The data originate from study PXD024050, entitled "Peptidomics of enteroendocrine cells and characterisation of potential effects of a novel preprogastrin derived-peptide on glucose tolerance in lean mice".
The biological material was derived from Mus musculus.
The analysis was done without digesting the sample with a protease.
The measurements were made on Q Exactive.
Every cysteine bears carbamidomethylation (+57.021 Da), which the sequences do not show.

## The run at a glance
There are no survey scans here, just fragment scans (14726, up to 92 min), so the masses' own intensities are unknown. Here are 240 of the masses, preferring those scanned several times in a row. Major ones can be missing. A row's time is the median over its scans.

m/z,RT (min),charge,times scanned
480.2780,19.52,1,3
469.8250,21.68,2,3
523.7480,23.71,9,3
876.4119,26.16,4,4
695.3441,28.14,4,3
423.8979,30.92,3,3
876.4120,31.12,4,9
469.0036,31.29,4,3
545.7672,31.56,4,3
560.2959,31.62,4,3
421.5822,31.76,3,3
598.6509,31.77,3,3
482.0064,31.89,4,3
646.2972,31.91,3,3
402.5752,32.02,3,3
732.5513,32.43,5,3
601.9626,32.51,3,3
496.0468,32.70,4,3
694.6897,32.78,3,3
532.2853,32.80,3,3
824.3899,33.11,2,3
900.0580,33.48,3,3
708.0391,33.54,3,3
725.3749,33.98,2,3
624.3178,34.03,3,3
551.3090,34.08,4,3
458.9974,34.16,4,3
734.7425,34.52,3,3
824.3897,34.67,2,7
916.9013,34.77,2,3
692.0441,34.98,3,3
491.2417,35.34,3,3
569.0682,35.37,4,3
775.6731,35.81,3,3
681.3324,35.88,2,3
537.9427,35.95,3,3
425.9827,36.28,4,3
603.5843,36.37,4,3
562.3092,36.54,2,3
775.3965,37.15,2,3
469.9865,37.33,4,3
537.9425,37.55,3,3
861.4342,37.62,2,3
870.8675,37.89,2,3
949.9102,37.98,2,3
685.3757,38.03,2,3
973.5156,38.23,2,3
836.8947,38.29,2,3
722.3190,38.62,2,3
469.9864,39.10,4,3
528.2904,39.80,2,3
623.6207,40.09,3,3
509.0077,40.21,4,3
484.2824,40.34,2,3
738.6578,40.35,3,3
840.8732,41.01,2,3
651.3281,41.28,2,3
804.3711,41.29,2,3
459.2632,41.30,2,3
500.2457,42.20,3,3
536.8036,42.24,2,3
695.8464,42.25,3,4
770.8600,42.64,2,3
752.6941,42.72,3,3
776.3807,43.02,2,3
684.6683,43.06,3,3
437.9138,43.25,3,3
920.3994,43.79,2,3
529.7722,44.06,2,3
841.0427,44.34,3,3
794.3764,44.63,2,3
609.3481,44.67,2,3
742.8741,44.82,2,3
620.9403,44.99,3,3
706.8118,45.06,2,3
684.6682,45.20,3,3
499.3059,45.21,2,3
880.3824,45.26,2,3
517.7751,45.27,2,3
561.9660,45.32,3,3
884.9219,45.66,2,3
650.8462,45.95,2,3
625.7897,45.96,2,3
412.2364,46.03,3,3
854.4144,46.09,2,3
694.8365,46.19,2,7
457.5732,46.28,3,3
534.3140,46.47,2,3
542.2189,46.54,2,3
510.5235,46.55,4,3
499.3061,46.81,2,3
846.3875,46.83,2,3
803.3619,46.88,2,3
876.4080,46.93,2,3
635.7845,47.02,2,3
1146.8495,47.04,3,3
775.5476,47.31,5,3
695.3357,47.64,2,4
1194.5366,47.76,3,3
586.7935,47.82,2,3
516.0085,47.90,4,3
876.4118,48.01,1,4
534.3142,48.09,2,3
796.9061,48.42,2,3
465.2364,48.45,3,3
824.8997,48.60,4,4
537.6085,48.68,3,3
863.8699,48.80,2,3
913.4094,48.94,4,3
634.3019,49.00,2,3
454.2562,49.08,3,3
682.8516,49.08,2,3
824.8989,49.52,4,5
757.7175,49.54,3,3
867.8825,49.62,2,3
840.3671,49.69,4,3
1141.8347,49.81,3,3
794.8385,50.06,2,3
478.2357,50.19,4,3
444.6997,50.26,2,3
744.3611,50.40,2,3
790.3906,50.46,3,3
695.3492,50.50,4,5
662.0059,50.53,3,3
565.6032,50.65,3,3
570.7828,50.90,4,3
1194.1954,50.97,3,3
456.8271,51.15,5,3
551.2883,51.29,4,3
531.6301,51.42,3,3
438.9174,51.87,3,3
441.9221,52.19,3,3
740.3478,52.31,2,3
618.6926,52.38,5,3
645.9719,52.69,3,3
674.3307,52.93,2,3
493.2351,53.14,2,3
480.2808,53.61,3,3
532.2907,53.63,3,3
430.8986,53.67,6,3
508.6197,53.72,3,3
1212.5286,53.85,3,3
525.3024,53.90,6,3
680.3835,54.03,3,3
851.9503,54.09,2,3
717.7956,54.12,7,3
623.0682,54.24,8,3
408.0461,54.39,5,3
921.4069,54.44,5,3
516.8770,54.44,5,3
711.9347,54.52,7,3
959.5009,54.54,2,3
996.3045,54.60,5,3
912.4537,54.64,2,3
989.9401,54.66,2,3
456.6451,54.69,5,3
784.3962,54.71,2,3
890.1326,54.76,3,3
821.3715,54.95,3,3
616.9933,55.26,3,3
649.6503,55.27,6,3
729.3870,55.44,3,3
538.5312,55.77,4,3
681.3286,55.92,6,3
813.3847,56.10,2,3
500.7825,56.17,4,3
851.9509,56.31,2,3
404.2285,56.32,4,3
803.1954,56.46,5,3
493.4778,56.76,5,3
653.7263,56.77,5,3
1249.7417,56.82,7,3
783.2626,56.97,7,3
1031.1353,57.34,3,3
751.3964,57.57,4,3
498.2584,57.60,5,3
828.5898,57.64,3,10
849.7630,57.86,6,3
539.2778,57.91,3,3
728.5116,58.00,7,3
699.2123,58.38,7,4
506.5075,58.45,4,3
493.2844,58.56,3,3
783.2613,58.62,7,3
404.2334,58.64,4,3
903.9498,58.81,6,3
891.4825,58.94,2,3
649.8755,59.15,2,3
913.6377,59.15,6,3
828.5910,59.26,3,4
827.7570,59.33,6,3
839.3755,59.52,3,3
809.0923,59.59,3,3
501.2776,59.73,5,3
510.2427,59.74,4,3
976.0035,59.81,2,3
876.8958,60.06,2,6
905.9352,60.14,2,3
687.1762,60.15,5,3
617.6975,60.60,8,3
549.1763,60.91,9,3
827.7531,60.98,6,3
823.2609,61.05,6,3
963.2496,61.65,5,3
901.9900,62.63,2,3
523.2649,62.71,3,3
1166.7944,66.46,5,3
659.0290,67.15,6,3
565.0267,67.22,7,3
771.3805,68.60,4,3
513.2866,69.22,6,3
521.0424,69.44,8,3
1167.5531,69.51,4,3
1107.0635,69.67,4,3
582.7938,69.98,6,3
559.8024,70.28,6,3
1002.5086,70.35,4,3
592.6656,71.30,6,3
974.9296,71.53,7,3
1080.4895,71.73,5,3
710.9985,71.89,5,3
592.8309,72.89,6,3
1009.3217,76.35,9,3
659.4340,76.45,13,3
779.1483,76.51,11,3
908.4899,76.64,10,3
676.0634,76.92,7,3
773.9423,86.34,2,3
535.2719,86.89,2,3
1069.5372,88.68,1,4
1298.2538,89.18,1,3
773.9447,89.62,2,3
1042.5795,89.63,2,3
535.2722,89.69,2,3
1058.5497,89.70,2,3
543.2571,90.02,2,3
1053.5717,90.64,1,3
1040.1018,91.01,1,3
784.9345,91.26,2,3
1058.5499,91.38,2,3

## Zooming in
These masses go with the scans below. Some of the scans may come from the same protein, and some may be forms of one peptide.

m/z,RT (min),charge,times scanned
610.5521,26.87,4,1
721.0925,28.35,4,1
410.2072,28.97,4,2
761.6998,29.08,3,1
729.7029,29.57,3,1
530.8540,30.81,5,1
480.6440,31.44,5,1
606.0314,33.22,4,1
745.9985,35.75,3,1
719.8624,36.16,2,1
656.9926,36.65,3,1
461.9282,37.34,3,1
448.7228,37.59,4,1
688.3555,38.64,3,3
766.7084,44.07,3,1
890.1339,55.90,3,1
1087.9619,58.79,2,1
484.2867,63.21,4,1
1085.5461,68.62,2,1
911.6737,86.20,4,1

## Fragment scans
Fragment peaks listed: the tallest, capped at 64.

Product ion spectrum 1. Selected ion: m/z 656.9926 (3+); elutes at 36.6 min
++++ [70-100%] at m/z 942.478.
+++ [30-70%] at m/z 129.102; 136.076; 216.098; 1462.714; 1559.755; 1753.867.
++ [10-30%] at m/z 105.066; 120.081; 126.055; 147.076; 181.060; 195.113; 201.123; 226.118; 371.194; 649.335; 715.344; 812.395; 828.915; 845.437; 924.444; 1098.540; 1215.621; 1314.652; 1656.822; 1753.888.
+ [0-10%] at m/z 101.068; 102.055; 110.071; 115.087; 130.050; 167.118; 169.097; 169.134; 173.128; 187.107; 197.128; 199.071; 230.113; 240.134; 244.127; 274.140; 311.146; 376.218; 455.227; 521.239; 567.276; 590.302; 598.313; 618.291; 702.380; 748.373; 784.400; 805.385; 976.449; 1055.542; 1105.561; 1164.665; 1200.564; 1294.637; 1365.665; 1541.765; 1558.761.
Candidate sequences:
1. SQPPPPPYYPPEDKKTQ (0.99)
Assignments: 102.06 is imm. E; 130.05 is y1-NH3; 136.08 is imm. Y; 147.08 is y1; 167.12 is internal PP-CO; 195.11 is internal PP; 199.07 is b2-NH3; 216.10 is b2; 226.12 is internal QP; 230.11 is y2-H2O; 244.13 is internal DK; 376.22 is y3; 455.23 is internal PPPY; 521.24 is internal PPYY; 567.28 is internal PPEDK; 618.29 is internal PPPYY; 649.34 is internal PPPPPY; 715.34 is internal PPPPYY; 748.37 is y6; 828.92 is y14^2; 845.44 is y7; 942.48 is y8; 1105.56 is y9; 1365.67 is y11; 1462.71 is y12; 1541.77 is y13-H2O; 1559.76 is y13; 1656.82 is y14; 1753.89 is y15

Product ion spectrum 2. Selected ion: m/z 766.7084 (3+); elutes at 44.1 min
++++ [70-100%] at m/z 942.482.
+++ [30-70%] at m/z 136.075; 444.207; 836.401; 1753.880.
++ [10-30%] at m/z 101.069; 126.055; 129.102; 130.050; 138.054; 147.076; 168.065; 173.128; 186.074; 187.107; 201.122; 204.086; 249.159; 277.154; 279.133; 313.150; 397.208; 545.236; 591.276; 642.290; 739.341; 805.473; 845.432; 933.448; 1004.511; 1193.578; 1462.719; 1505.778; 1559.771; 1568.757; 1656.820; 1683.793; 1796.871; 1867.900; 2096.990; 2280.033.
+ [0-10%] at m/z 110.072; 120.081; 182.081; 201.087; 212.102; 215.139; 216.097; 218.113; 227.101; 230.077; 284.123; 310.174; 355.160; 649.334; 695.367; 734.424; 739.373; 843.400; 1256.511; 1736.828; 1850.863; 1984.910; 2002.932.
Against scan 1, the neutral mass is about 329.15 Da heavier. The peaks in common include that scan's y1, y7, y8, y12, y13, y14 and y15. Shifted by that mass: that scan's b2 to 545.24 (b5 here).
Candidate sequences:
1. MPTSQPPPPPYYPPEDKKTQ (0.99)
Assignments: 101.07 is imm. Q; 130.05 is y1-NH3; 136.08 is imm. Y; 147.08 is y1; 310.17 is y5^2; 313.15 is internal SQP; 545.24 is b5; 642.29 is b6; 649.33 is internal PPPPPY; 695.37 is internal PPEDKK; 739.34 is b7; 836.40 is b8; 845.43 is y7; 933.45 is b9; 942.48 is y8; 1193.58 is b11; 1462.72 is y12; 1559.77 is y13; 1656.82 is y14; 1736.83 is y15-NH3; 1753.88 is y15

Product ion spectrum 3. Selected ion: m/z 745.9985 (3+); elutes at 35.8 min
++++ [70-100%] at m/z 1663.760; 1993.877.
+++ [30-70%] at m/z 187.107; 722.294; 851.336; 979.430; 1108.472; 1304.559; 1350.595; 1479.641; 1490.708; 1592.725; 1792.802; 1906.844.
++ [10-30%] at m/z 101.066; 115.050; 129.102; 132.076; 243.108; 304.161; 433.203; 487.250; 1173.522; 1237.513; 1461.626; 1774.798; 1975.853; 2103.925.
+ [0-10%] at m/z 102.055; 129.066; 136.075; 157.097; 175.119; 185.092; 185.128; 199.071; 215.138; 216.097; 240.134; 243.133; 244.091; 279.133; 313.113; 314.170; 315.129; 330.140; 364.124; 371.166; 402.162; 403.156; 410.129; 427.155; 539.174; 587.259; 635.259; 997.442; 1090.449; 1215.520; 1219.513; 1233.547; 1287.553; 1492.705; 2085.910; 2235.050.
Candidate sequences:
1. GGQSNEALELEEKESSDEER (0.99)
Assignments: 102.06 is imm. E; 115.05 is b2; 175.12 is y1; 185.13 is internal AL; 215.14 is internal LE-CO; 216.10 is internal QS; 243.11 is b3; 243.13 is internal LE; 244.09 is internal NE; 304.16 is y2; 313.11 is b4-NH3; 314.17 is internal EAL; 315.13 is internal NEA; 330.14 is b4; 402.16 is internal SNEA; 427.16 is b5-NH3; 433.20 is y3; 635.26 is y5; 722.29 is y6; 851.34 is y7; 979.43 is y8; 997.44 is y17^2; 1108.47 is y9; 1219.51 is y10-H2O; 1237.51 is y10; 1350.60 is y11; 1461.63 is y12-H2O; 1479.64 is y12; 1592.73 is y13; 1663.76 is y14; 1774.80 is y15-H2O; 1792.80 is y15; 1906.84 is y16; 1975.85 is y17-H2O; 1993.88 is y17; 2103.93 is y18-H2O

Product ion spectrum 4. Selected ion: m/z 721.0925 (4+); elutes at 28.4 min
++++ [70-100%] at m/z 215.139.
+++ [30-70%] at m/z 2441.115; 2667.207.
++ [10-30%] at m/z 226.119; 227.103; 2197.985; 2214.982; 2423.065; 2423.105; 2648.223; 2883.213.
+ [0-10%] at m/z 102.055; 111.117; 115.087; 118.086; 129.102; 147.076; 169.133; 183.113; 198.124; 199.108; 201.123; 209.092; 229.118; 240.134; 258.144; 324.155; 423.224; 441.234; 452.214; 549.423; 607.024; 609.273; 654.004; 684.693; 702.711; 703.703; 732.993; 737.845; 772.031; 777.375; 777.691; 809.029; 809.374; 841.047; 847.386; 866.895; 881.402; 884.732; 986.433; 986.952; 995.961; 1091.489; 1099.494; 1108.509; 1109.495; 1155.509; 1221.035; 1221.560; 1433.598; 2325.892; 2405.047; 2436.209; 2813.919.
Candidate sequences:
1. EVEKESEEKEEKEEKEPEPQPEPV (0.90)
Assignments: 102.06 is a1; 118.09 is y1; 198.12 is internal PQ-CO; 199.11 is internal EP-CO; 201.12 is a2; 209.09 is internal EP-H2O; 215.14 is y2; 226.12 is internal PQ; 227.10 is internal EP; 229.12 is b2; 240.13 is internal EK-H2O; 258.14 is internal EK; 324.16 is internal PEP; 423.22 is y4-H2O; 441.23 is y4; 452.21 is internal PEPQ; 609.27 is b10^2; 737.85 is b12^2; 777.38 is y7-H2O; 866.90 is b14^2; 986.95 is b16-NH3^2; 1099.49 is b18-H2O^2; 1108.51 is b18^2; 2197.99 is b18-H2O; 2423.11 is b20-H2O; 2441.12 is b20; 2667.21 is b22

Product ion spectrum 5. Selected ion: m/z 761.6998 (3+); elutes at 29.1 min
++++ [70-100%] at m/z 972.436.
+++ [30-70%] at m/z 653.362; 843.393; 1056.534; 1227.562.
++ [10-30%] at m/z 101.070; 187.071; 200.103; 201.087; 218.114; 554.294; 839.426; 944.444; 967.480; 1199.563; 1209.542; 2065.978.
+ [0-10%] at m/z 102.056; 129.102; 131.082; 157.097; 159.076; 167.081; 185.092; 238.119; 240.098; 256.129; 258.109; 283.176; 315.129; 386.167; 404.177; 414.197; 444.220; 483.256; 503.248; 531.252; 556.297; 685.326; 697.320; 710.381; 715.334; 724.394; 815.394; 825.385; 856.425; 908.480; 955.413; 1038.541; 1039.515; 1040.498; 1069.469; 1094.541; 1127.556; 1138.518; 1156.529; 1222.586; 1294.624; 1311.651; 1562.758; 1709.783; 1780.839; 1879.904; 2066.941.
Candidate sequences:
1. SAERSPSQEPSAPGKAEAVGEQA (0.99)
Assignments: 101.07 is imm. Q; 102.06 is imm. E; 129.10 is internal VG-CO; 131.08 is a2; 157.10 is internal VG; 159.08 is b2; 167.08 is internal SP-H2O; 185.09 is internal SP; 187.07 is internal GE; 200.10 is y2-H2O; 201.09 is y2-NH3; 218.11 is y2; 238.12 is internal PSA-H2O; 240.10 is internal QE-H2O; 256.13 is internal PSA; 258.11 is internal QE; 283.18 is internal PGK; 315.13 is internal GEQ; 386.17 is y4-H2O; 404.18 is y4; 414.20 is internal VGEQ; 444.22 is b4; 483.26 is internal PGKAE; 503.25 is y5; 531.25 is b5; 554.29 is internal PGKAEA; 697.32 is b7-H2O; 715.33 is b7; 825.39 is b8-H2O; 843.39 is b8; 944.44 is a9; 955.41 is b9-NH3; 972.44 is b9; 1039.52 is y11-NH3; 1056.53 is y11; 1127.56 is y12; 1138.52 is b11-H2O; 1156.53 is b11; 1199.56 is a12; 1209.54 is b12-H2O; 1227.56 is b12; 1294.62 is y14-NH3; 1311.65 is y14; 1562.76 is b16-H2O; 1780.84 is b18; 1879.90 is b19; 2065.98 is b21

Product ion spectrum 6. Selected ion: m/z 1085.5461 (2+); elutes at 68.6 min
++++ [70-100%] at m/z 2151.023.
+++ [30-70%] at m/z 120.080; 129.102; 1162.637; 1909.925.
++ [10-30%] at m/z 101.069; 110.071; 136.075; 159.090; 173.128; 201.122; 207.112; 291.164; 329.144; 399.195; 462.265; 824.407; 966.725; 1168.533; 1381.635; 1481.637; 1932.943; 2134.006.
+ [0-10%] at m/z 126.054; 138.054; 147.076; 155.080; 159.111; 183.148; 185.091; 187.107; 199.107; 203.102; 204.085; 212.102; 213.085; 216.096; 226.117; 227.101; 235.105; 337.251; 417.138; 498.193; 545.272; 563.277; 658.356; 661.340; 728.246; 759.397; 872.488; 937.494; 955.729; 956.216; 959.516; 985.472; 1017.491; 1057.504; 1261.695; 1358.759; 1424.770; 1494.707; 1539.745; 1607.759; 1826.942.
Candidate sequences:
1. SLAQYLINVRLSSETGGMGSS (0.90)
Assignments: 101.07 is imm. Q; 136.08 is imm. Y; 173.13 is a2; 201.12 is b2; 545.27 is b5-H2O; 563.28 is b5; 658.36 is b6-H2O; 985.47 is y19^2; 1168.53 is y12; 1358.76 is b12; 1381.64 is y14; 1494.71 is y15; 1607.76 is y16

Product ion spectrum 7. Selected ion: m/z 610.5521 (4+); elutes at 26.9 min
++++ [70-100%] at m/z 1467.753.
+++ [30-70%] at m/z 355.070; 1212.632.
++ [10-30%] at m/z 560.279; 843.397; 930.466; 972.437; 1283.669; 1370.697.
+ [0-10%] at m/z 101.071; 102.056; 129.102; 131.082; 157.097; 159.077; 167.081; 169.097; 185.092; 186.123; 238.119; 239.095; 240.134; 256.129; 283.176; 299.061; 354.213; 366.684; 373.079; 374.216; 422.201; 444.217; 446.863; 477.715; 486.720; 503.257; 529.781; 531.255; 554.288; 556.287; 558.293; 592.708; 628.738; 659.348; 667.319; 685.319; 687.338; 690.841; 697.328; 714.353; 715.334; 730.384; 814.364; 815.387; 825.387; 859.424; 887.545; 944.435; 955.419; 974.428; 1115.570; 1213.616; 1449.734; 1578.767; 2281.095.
Against scan 5, this peptide measures about 156.10 Da heavier. Shared peaks include that scan's b2, b4, b5, b7, b8 and b9. Moved by the same mass: scan 5's y2 to 374.22 (y3 here), y4 to 560.28 (y5 here), y5 to 659.35 (y6 here), y11 to 1212.63 (y12 here), y12 to 1283.67 (y13 here).
Candidate sequences:
1. SAERSPSQEPSAPGKAEAVGEQAR (0.99)
Assignments: 101.07 is imm. Q; 102.06 is imm. E; 129.10 is internal VG-CO; 131.08 is a2; 157.10 is internal VG; 159.08 is b2; 167.08 is internal SP-H2O; 169.10 is internal AP; 185.09 is internal SP; 186.12 is internal GK; 238.12 is internal PSA-H2O; 256.13 is internal PSA; 283.18 is internal PGK; 354.21 is internal APGK; 374.22 is y3; 422.20 is b8^2; 444.22 is b4; 477.72 is b9-H2O^2; 486.72 is b9^2; 503.26 is y4; 529.78 is y10^2; 531.26 is b5; 558.29 is y11^2; 560.28 is y5; 659.35 is y6; 687.34 is a7; 697.33 is b7-H2O; 715.33 is b7; 730.38 is y7; 825.39 is b8-H2O; 843.40 is b8; 859.42 is y8; 930.47 is y9; 955.42 is b9-NH3; 972.44 is b9; 1115.57 is y11; 1212.63 is y12; 1283.67 is y13; 1370.70 is y14; 1449.73 is y15-H2O; 1467.75 is y15; 1578.77 is y16-H2O; 2281.10 is y22

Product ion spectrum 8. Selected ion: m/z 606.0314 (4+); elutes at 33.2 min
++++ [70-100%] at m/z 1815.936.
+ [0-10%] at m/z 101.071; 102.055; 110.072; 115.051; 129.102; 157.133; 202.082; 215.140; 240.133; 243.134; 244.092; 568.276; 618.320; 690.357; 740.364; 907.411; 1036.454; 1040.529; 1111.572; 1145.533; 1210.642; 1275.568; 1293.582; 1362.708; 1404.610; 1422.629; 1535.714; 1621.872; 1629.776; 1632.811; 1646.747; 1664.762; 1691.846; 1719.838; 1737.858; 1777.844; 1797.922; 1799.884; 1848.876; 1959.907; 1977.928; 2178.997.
Relative to scan 3, this peptide measures about 185.12 Da heavier. Recurring here: that scan's b2. Shifted by that mass: scan 3's y3 to 618.32 (y5 here), y6 to 907.41 (y8 here), y7 to 1036.45 (y9 here), y9 to 1293.58 (y11 here), y10 to 1422.63 (y12 here).
Candidate sequences:
1. GGQSNEALELEEKESSDEERGK (0.99)
Assignments: 101.07 is imm. Q; 102.06 is imm. E; 115.05 is b2; 129.10 is y1-H2O; 618.32 is y5; 907.41 is y8; 1036.45 is y9; 1145.53 is y20-NH3^2; 1275.57 is y11-H2O; 1293.58 is y11; 1404.61 is y12-H2O; 1422.63 is y12; 1535.71 is y13; 1646.75 is y14-H2O; 1664.76 is y14; 1777.84 is y15; 1848.88 is y16; 1959.91 is y17-H2O; 1977.93 is y17; 2179.00 is y19

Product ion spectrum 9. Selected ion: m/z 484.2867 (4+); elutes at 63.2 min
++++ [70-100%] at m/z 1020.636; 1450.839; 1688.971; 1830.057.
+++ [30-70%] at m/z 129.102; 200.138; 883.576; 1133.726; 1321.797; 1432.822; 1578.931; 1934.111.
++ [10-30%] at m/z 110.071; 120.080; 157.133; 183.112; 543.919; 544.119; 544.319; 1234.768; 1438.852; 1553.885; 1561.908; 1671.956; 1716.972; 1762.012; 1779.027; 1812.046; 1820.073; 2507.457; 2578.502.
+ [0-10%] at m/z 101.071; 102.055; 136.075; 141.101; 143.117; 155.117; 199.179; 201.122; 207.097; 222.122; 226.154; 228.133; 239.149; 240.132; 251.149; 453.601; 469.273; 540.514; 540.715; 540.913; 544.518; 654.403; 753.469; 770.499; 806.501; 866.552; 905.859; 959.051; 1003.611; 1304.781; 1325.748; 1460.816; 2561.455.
Candidate sequences:
1. NIQKESTLHLVLRLRGG (0.99)
Assignments: 101.07 is imm. Q; 102.06 is imm. E; 110.07 is imm. H; 200.14 is a2; 228.13 is b2; 251.15 is internal LH; 654.40 is y6-NH3; 753.47 is y7-NH3; 770.50 is y7; 866.55 is y8-NH3; 883.58 is y8; 1003.61 is y9-NH3; 1020.64 is y9; 1133.73 is y10; 1234.77 is y11; 1304.78 is y12-NH3; 1321.80 is y12; 1432.82 is y13-H2O; 1450.84 is y13; 1561.91 is y14-NH3; 1578.93 is y14; 1688.97 is y15-H2O; 1820.07 is y16; 1934.11 is precursor

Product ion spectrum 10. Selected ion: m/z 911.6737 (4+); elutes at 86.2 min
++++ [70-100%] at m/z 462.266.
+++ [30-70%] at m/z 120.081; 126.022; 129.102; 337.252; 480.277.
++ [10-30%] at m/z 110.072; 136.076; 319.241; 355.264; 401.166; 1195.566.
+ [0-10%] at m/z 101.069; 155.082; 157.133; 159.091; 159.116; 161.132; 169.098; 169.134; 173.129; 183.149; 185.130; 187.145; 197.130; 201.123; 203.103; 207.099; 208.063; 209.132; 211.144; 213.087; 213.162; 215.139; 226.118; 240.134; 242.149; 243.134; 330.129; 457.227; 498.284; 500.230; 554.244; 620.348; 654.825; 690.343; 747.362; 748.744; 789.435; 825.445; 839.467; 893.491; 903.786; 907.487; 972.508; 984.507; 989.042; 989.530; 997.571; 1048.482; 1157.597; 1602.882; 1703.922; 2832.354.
Candidate sequences: unassigned

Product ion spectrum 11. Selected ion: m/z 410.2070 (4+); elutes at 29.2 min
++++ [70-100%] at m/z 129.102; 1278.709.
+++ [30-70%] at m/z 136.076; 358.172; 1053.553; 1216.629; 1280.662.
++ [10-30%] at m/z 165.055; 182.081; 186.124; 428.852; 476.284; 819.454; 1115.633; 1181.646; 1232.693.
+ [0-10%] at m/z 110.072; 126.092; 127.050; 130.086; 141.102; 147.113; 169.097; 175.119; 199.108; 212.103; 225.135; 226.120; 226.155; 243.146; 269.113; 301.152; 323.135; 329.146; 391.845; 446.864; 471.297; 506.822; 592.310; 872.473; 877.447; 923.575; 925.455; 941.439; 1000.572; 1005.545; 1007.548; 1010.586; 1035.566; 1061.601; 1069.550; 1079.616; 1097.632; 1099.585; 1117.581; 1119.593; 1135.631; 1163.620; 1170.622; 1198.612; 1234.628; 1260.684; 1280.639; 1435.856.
Candidate sequences:
1. GKGDPNKPRGKM[Oxidation]SSY (0.98)
Assignments: 136.08 is imm. Y; 169.10 is b2-NH3; 182.08 is y1; 186.12 is b2; 225.14 is b3-H2O; 226.12 is b3-NH3; 243.15 is b3; 269.11 is y2; 301.15 is internal KGD; 358.17 is b4; 941.44 is y8; 1005.55 is y9-CH4SO; 1007.55 is b10; 1069.55 is y9; 1119.59 is y10-CH4SO; 1135.63 is b11; 1280.64 is y11

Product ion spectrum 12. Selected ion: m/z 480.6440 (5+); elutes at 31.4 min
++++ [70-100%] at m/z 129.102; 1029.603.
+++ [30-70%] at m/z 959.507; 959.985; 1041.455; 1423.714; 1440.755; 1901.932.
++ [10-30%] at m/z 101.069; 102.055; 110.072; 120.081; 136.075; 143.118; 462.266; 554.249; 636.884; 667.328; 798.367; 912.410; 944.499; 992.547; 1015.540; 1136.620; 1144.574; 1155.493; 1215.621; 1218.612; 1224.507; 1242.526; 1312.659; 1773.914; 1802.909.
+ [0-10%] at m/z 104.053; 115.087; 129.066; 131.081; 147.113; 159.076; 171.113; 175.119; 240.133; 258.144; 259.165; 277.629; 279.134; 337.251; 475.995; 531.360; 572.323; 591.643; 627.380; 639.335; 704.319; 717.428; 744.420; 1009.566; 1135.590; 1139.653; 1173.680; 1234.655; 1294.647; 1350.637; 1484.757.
Candidate sequences:
1. RMEHIMNENSQPSKADKKQK (0.99)
Assignments: 102.06 is imm. E; 104.05 is imm. M; 110.07 is imm. H; 129.10 is y1-H2O; 147.11 is y1; 258.14 is y2-NH3; 277.63 is b4^2; 531.36 is y4; 554.25 is b4; 639.34 is a5; 667.33 is b5; 717.43 is y6; 798.37 is b6; 912.41 is b7; 1029.60 is y9; 1041.46 is b8; 1139.65 is y10-H2O; 1155.49 is b9; 1224.51 is b10-H2O; 1242.53 is b10

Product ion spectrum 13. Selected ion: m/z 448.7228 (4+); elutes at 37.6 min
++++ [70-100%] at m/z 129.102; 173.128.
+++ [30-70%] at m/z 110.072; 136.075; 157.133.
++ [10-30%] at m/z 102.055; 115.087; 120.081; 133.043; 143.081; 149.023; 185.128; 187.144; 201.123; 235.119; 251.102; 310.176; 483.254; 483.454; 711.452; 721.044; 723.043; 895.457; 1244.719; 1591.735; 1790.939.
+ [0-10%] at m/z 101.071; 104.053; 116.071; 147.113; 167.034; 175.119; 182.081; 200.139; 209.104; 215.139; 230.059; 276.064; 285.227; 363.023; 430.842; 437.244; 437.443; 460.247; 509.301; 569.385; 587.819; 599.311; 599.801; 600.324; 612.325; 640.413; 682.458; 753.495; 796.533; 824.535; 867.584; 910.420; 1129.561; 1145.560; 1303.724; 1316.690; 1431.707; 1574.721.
Candidate sequences:
1. SLCDAAHAQTEVAKKY (0.90)
Assignments: 101.07 is imm. Q; 102.06 is imm. E; 110.07 is imm. H; 133.04 is imm. C(cam); 136.08 is imm. Y; 173.13 is a2; 182.08 is y1; 201.12 is b2; 310.18 is y2; 509.30 is y4; 587.82 is y10^2; 1316.69 is y12; 1431.71 is y13; 1574.72 is y14-NH3; 1591.74 is y14

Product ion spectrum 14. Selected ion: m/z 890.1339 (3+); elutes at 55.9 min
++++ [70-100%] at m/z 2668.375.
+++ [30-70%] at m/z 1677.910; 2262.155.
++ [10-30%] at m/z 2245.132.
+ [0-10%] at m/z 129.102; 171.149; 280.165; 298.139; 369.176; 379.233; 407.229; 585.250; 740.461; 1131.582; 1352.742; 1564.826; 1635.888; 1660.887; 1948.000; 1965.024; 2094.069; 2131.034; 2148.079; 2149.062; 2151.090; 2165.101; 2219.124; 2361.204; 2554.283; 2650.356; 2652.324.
Candidate sequences:
1. [Gln->pyro-Glu]-QPVVPAEATDPVEQRAQEAPRRQL (0.90)
Assignments: 280.17 is a3; 298.14 is internal PAE; 369.18 is internal PAEA; 379.23 is a4; 407.23 is b4; 585.25 is internal PAEATD; 1131.58 is y20^2; 1352.74 is y11; 1660.89 is y14-NH3; 1677.91 is y14; 1948.00 is y17-NH3; 1965.02 is y17; 2094.07 is y18; 2148.08 is y19-NH3; 2165.10 is y19; 2245.13 is y20-NH3; 2262.16 is y20; 2361.20 is y21; 2668.38 is precursor

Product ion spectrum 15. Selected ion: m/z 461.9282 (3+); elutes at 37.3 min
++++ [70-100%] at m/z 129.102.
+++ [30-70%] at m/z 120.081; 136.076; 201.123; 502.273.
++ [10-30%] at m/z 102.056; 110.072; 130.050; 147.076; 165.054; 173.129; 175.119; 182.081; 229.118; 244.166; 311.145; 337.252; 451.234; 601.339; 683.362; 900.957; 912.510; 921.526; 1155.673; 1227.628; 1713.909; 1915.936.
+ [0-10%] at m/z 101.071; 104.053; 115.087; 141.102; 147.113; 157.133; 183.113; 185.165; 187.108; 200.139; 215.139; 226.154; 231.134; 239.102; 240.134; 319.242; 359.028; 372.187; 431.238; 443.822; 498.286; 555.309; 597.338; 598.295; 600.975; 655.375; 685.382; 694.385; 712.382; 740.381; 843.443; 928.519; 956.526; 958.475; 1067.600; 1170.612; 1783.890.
Candidate sequences:
1. DLAKLNQVARQQ (0.99)
Assignments: 101.07 is imm. Q; 130.05 is y1-NH3; 147.08 is y1; 201.12 is a2; 229.12 is b2; 431.24 is y3; 502.27 is y4; 601.34 is y5; 655.38 is b6; 843.44 is y7; 956.53 is y8; 1067.60 is y9-NH3

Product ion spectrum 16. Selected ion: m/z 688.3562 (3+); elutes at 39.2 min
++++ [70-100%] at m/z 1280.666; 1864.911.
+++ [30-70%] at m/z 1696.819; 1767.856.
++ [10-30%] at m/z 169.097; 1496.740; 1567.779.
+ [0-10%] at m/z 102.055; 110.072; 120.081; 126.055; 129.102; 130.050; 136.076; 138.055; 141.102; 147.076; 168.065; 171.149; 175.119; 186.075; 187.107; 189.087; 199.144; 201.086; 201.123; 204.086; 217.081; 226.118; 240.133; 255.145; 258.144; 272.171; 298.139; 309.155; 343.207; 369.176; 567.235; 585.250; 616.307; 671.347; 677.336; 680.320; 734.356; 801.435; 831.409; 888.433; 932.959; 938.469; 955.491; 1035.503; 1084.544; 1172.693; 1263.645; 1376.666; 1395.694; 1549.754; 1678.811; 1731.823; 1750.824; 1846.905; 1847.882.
Candidate sequences:
1. VVPAEATDPVEQRAQEAPR (0.99)
Assignments: 102.06 is imm. E; 141.10 is internal PA-CO; 169.10 is internal PA; 171.15 is a2; 175.12 is y1; 189.09 is internal TD-CO; 199.14 is b2; 201.09 is internal AE; 217.08 is internal TD; 255.15 is y2-NH3; 272.17 is y2; 298.14 is internal PAE; 343.21 is y3; 369.18 is internal PAEA; 585.25 is internal PAEATD; 671.35 is y6; 932.96 is y17^2; 1084.54 is y9; 1263.65 is y11-NH3; 1280.67 is y11; 1395.69 is y12; 1496.74 is y13; 1549.75 is y14-H2O; 1567.78 is y14; 1678.81 is y15-H2O; 1696.82 is y15; 1750.82 is y16-NH3; 1767.86 is y16; 1846.91 is y17-H2O; 1847.88 is y17-NH3; 1864.91 is y17

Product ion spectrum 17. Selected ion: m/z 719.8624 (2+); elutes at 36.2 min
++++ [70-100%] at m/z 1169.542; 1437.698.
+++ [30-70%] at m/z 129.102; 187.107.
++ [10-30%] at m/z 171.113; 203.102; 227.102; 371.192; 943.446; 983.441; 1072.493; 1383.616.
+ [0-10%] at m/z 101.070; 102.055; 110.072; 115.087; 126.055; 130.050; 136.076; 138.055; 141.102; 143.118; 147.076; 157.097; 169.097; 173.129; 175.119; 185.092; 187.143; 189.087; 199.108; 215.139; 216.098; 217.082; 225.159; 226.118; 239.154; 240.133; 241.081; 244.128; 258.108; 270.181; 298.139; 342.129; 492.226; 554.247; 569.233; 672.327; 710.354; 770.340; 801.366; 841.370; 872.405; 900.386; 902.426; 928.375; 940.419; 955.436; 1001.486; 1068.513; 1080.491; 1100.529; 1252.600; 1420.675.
Candidate sequences:
1. VAVPEAAEERAEPA (0.99)
Assignments: 102.06 is imm. E; 143.12 is a2; 169.10 is y2-H2O; 171.11 is b2; 187.11 is y2; 270.18 is b3; 298.14 is y3-H2O; 672.33 is y6; 801.37 is y7; 872.41 is y8; 943.45 is y9; 1072.49 is y10; 1169.54 is y11; 1252.60 is b12

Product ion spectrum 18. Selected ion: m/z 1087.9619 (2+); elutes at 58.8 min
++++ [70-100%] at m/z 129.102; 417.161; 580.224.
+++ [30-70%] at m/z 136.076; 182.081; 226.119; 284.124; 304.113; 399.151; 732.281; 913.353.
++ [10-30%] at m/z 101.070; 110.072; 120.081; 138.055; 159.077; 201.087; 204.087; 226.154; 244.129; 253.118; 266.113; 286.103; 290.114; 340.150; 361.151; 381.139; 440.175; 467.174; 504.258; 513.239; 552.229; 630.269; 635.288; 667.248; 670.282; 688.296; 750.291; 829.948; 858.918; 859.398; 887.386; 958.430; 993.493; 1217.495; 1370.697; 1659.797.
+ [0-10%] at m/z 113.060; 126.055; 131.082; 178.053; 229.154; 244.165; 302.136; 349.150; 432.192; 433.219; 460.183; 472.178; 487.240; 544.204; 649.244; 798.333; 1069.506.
Candidate sequences:
1. [Acetyl]-ASTDYSTYSQAAAQQGYSAY (0.99)
Assignments: 101.07 is imm. Q; 131.08 is internal SA-CO; 136.08 is imm. Y; 159.08 is internal SA; 182.08 is y1; 201.09 is b2; 253.12 is y2; 284.12 is b3-H2O; 286.10 is internal STD-H2O; 302.14 is b3; 304.11 is internal STD; 340.15 is y3; 349.15 is internal QGY; 399.15 is b4-H2O; 417.16 is b4; 467.17 is internal STDY; 552.23 is a5; 580.22 is b5; 649.24 is b6-H2O; 667.25 is b6; 670.28 is y6-H2O; 688.30 is y6; 750.29 is b7-H2O; 798.33 is y7-H2O; 887.39 is y8; 913.35 is b8-H2O; 958.43 is y9; 1217.50 is b11

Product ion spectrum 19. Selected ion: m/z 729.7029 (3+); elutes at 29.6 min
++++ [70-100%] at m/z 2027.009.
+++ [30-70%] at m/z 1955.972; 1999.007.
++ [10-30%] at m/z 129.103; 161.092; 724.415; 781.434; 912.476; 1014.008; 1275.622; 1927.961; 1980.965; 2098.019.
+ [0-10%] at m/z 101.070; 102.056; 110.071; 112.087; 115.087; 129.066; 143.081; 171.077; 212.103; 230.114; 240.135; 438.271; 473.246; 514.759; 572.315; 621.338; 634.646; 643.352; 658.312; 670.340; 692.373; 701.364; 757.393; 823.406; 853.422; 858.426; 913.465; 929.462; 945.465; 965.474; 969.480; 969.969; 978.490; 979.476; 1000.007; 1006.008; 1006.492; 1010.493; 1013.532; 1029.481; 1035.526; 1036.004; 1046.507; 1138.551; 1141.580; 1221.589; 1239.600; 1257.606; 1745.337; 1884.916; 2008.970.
Candidate sequences:
1. STQRVANTSTQTMGPRPAAAAA (0.99)
Assignments: 101.07 is imm. Q; 112.09 is imm. R-NH3; 143.08 is y2-H2O; 161.09 is y2; 171.08 is b2-H2O; 212.10 is internal TQ-H2O; 230.11 is internal TQ; 240.14 is internal PAA; 473.25 is b4; 514.76 is b10-H2O^2; 572.32 is b5; 643.35 is b6; 724.42 is y8; 757.39 is b7; 781.43 is y9; 858.43 is b8; 912.48 is y10; 945.47 is b9; 969.48 is b19-H2O^2; 969.97 is b19-NH3^2; 978.49 is b19^2; 1000.01 is y20^2; 1013.53 is y11; 1014.01 is b20^2; 1029.48 is b10-NH3; 1046.51 is b10; 1141.58 is y12; 1257.61 is b12-H2O; 1275.62 is b12; 1884.92 is b18; 1955.97 is b19; 1980.97 is y20-H2O; 1999.01 is y20; 2008.97 is b20-H2O; 2027.01 is b20; 2098.02 is b21

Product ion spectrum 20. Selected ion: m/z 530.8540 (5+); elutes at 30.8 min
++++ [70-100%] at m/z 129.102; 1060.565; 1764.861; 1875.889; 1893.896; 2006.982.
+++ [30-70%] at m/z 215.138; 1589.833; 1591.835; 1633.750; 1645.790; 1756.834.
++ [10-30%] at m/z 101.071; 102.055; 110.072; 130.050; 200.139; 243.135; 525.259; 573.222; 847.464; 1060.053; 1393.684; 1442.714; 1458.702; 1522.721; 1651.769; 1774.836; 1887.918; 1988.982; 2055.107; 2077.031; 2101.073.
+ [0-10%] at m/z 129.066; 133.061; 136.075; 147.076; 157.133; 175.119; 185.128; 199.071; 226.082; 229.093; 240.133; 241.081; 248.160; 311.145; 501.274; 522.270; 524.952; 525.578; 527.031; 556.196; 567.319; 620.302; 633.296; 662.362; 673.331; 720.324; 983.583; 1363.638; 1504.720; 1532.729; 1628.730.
Against scan 8, the neutral mass is about 229.14 Da heavier. Shifted by that mass: scan 8's y5 to 847.46 (y7 here), y11 to 1522.72 (y13 here), y12 to 1651.77 (y14 here), y13 to 1764.86 (y15 here), y14 to 1893.90 (y16 here).
Candidate sequences:
1. GGQSNEALELEEKESSDEERGKKT (0.90)
Assignments: 101.07 is imm. Q; 102.06 is y1-H2O; 157.13 is internal AL-CO; 185.13 is internal AL; 215.14 is internal LE-CO; 226.08 is b3-NH3; 243.14 is internal LE; 248.16 is y2; 525.26 is y9^2; 556.20 is b6-NH3; 573.22 is b6; 633.30 is y11^2; 847.46 is y7; 1393.68 is y12; 1504.72 is y13-H2O; 1522.72 is y13; 1633.75 is y14-H2O; 1651.77 is y14; 1764.86 is y15; 1875.89 is y16-H2O; 1893.90 is y16; 1988.98 is y17-H2O; 2006.98 is y17

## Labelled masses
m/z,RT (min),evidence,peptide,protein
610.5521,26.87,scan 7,SAERSPSQEPSAPGKAEAVGEQAR,Eif3b
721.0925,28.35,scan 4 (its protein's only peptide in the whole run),EVEKESEEKEEKEEKEPEPQPEPV,Pnn (rests on one peptide)
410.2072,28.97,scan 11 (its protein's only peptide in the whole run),GKGDPNKPRGKM[Oxidation]SSY,Hmgb2 (rests on one peptide)
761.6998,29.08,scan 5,SAERSPSQEPSAPGKAEAVGEQA,Eif3b
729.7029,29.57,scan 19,STQRVANTSTQTMGPRPAAAAA,Pabpc1
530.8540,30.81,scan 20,GGQSNEALELEEKESSDEERGKKT,Smim24
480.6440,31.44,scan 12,RMEHIMNENSQPSKADKKQK,Smim24
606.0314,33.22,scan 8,GGQSNEALELEEKESSDEERGK,Smim24
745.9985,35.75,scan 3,GGQSNEALELEEKESSDEER,Smim24
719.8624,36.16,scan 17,VAVPEAAEERAEPA,Eif3b
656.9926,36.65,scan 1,SQPPPPPYYPPEDKKTQ,Wbp2
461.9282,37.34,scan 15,DLAKLNQVARQQ,Pcbp1
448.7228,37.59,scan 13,SLCDAAHAQTEVAKKY,Tomm70
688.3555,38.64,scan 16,VVPAEATDPVEQRAQEAPR,Cck
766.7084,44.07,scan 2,MPTSQPPPPPYYPPEDKKTQ,Wbp2
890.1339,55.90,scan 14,[Gln->pyro-Glu]-QPVVPAEATDPVEQRAQEAPRRQL,Cck
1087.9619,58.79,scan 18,[Acetyl]-ASTDYSTYSQAAAQQGYSAY,Ewsr1
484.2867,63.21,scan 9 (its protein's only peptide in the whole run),NIQKESTLHLVLRLRGG,Uba52 (or a close relative) (rests on one peptide)
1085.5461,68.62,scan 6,SLAQYLINVRLSSETGGMGSS,Pcbp2
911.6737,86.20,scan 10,unlabelled,-

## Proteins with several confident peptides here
- Scans 1 and 2: 2 peptides of WW domain-binding protein 2 (Wbp2, P97765). These scans cover residues 242-261 of its 261 residues.
- Scans 3, 8, 12 and 20: 4 peptides of Small integral membrane protein 24 (Smim24, Q0VG18). These scans cover residues 69-88 and 95-118 of its 120 residues.
- Scans 5, 7 and 17: 3 peptides of Eukaryotic translation initiation factor 3 subunit B (Eif3b, Q8JZQ9). These scans cover residues 7-20 and 84-107 of its 803 residues.
- Scans 14 and 16: 2 peptides of Cholecystokinin (Cck, P09240). These scans cover residues 21-44 of its 115 residues.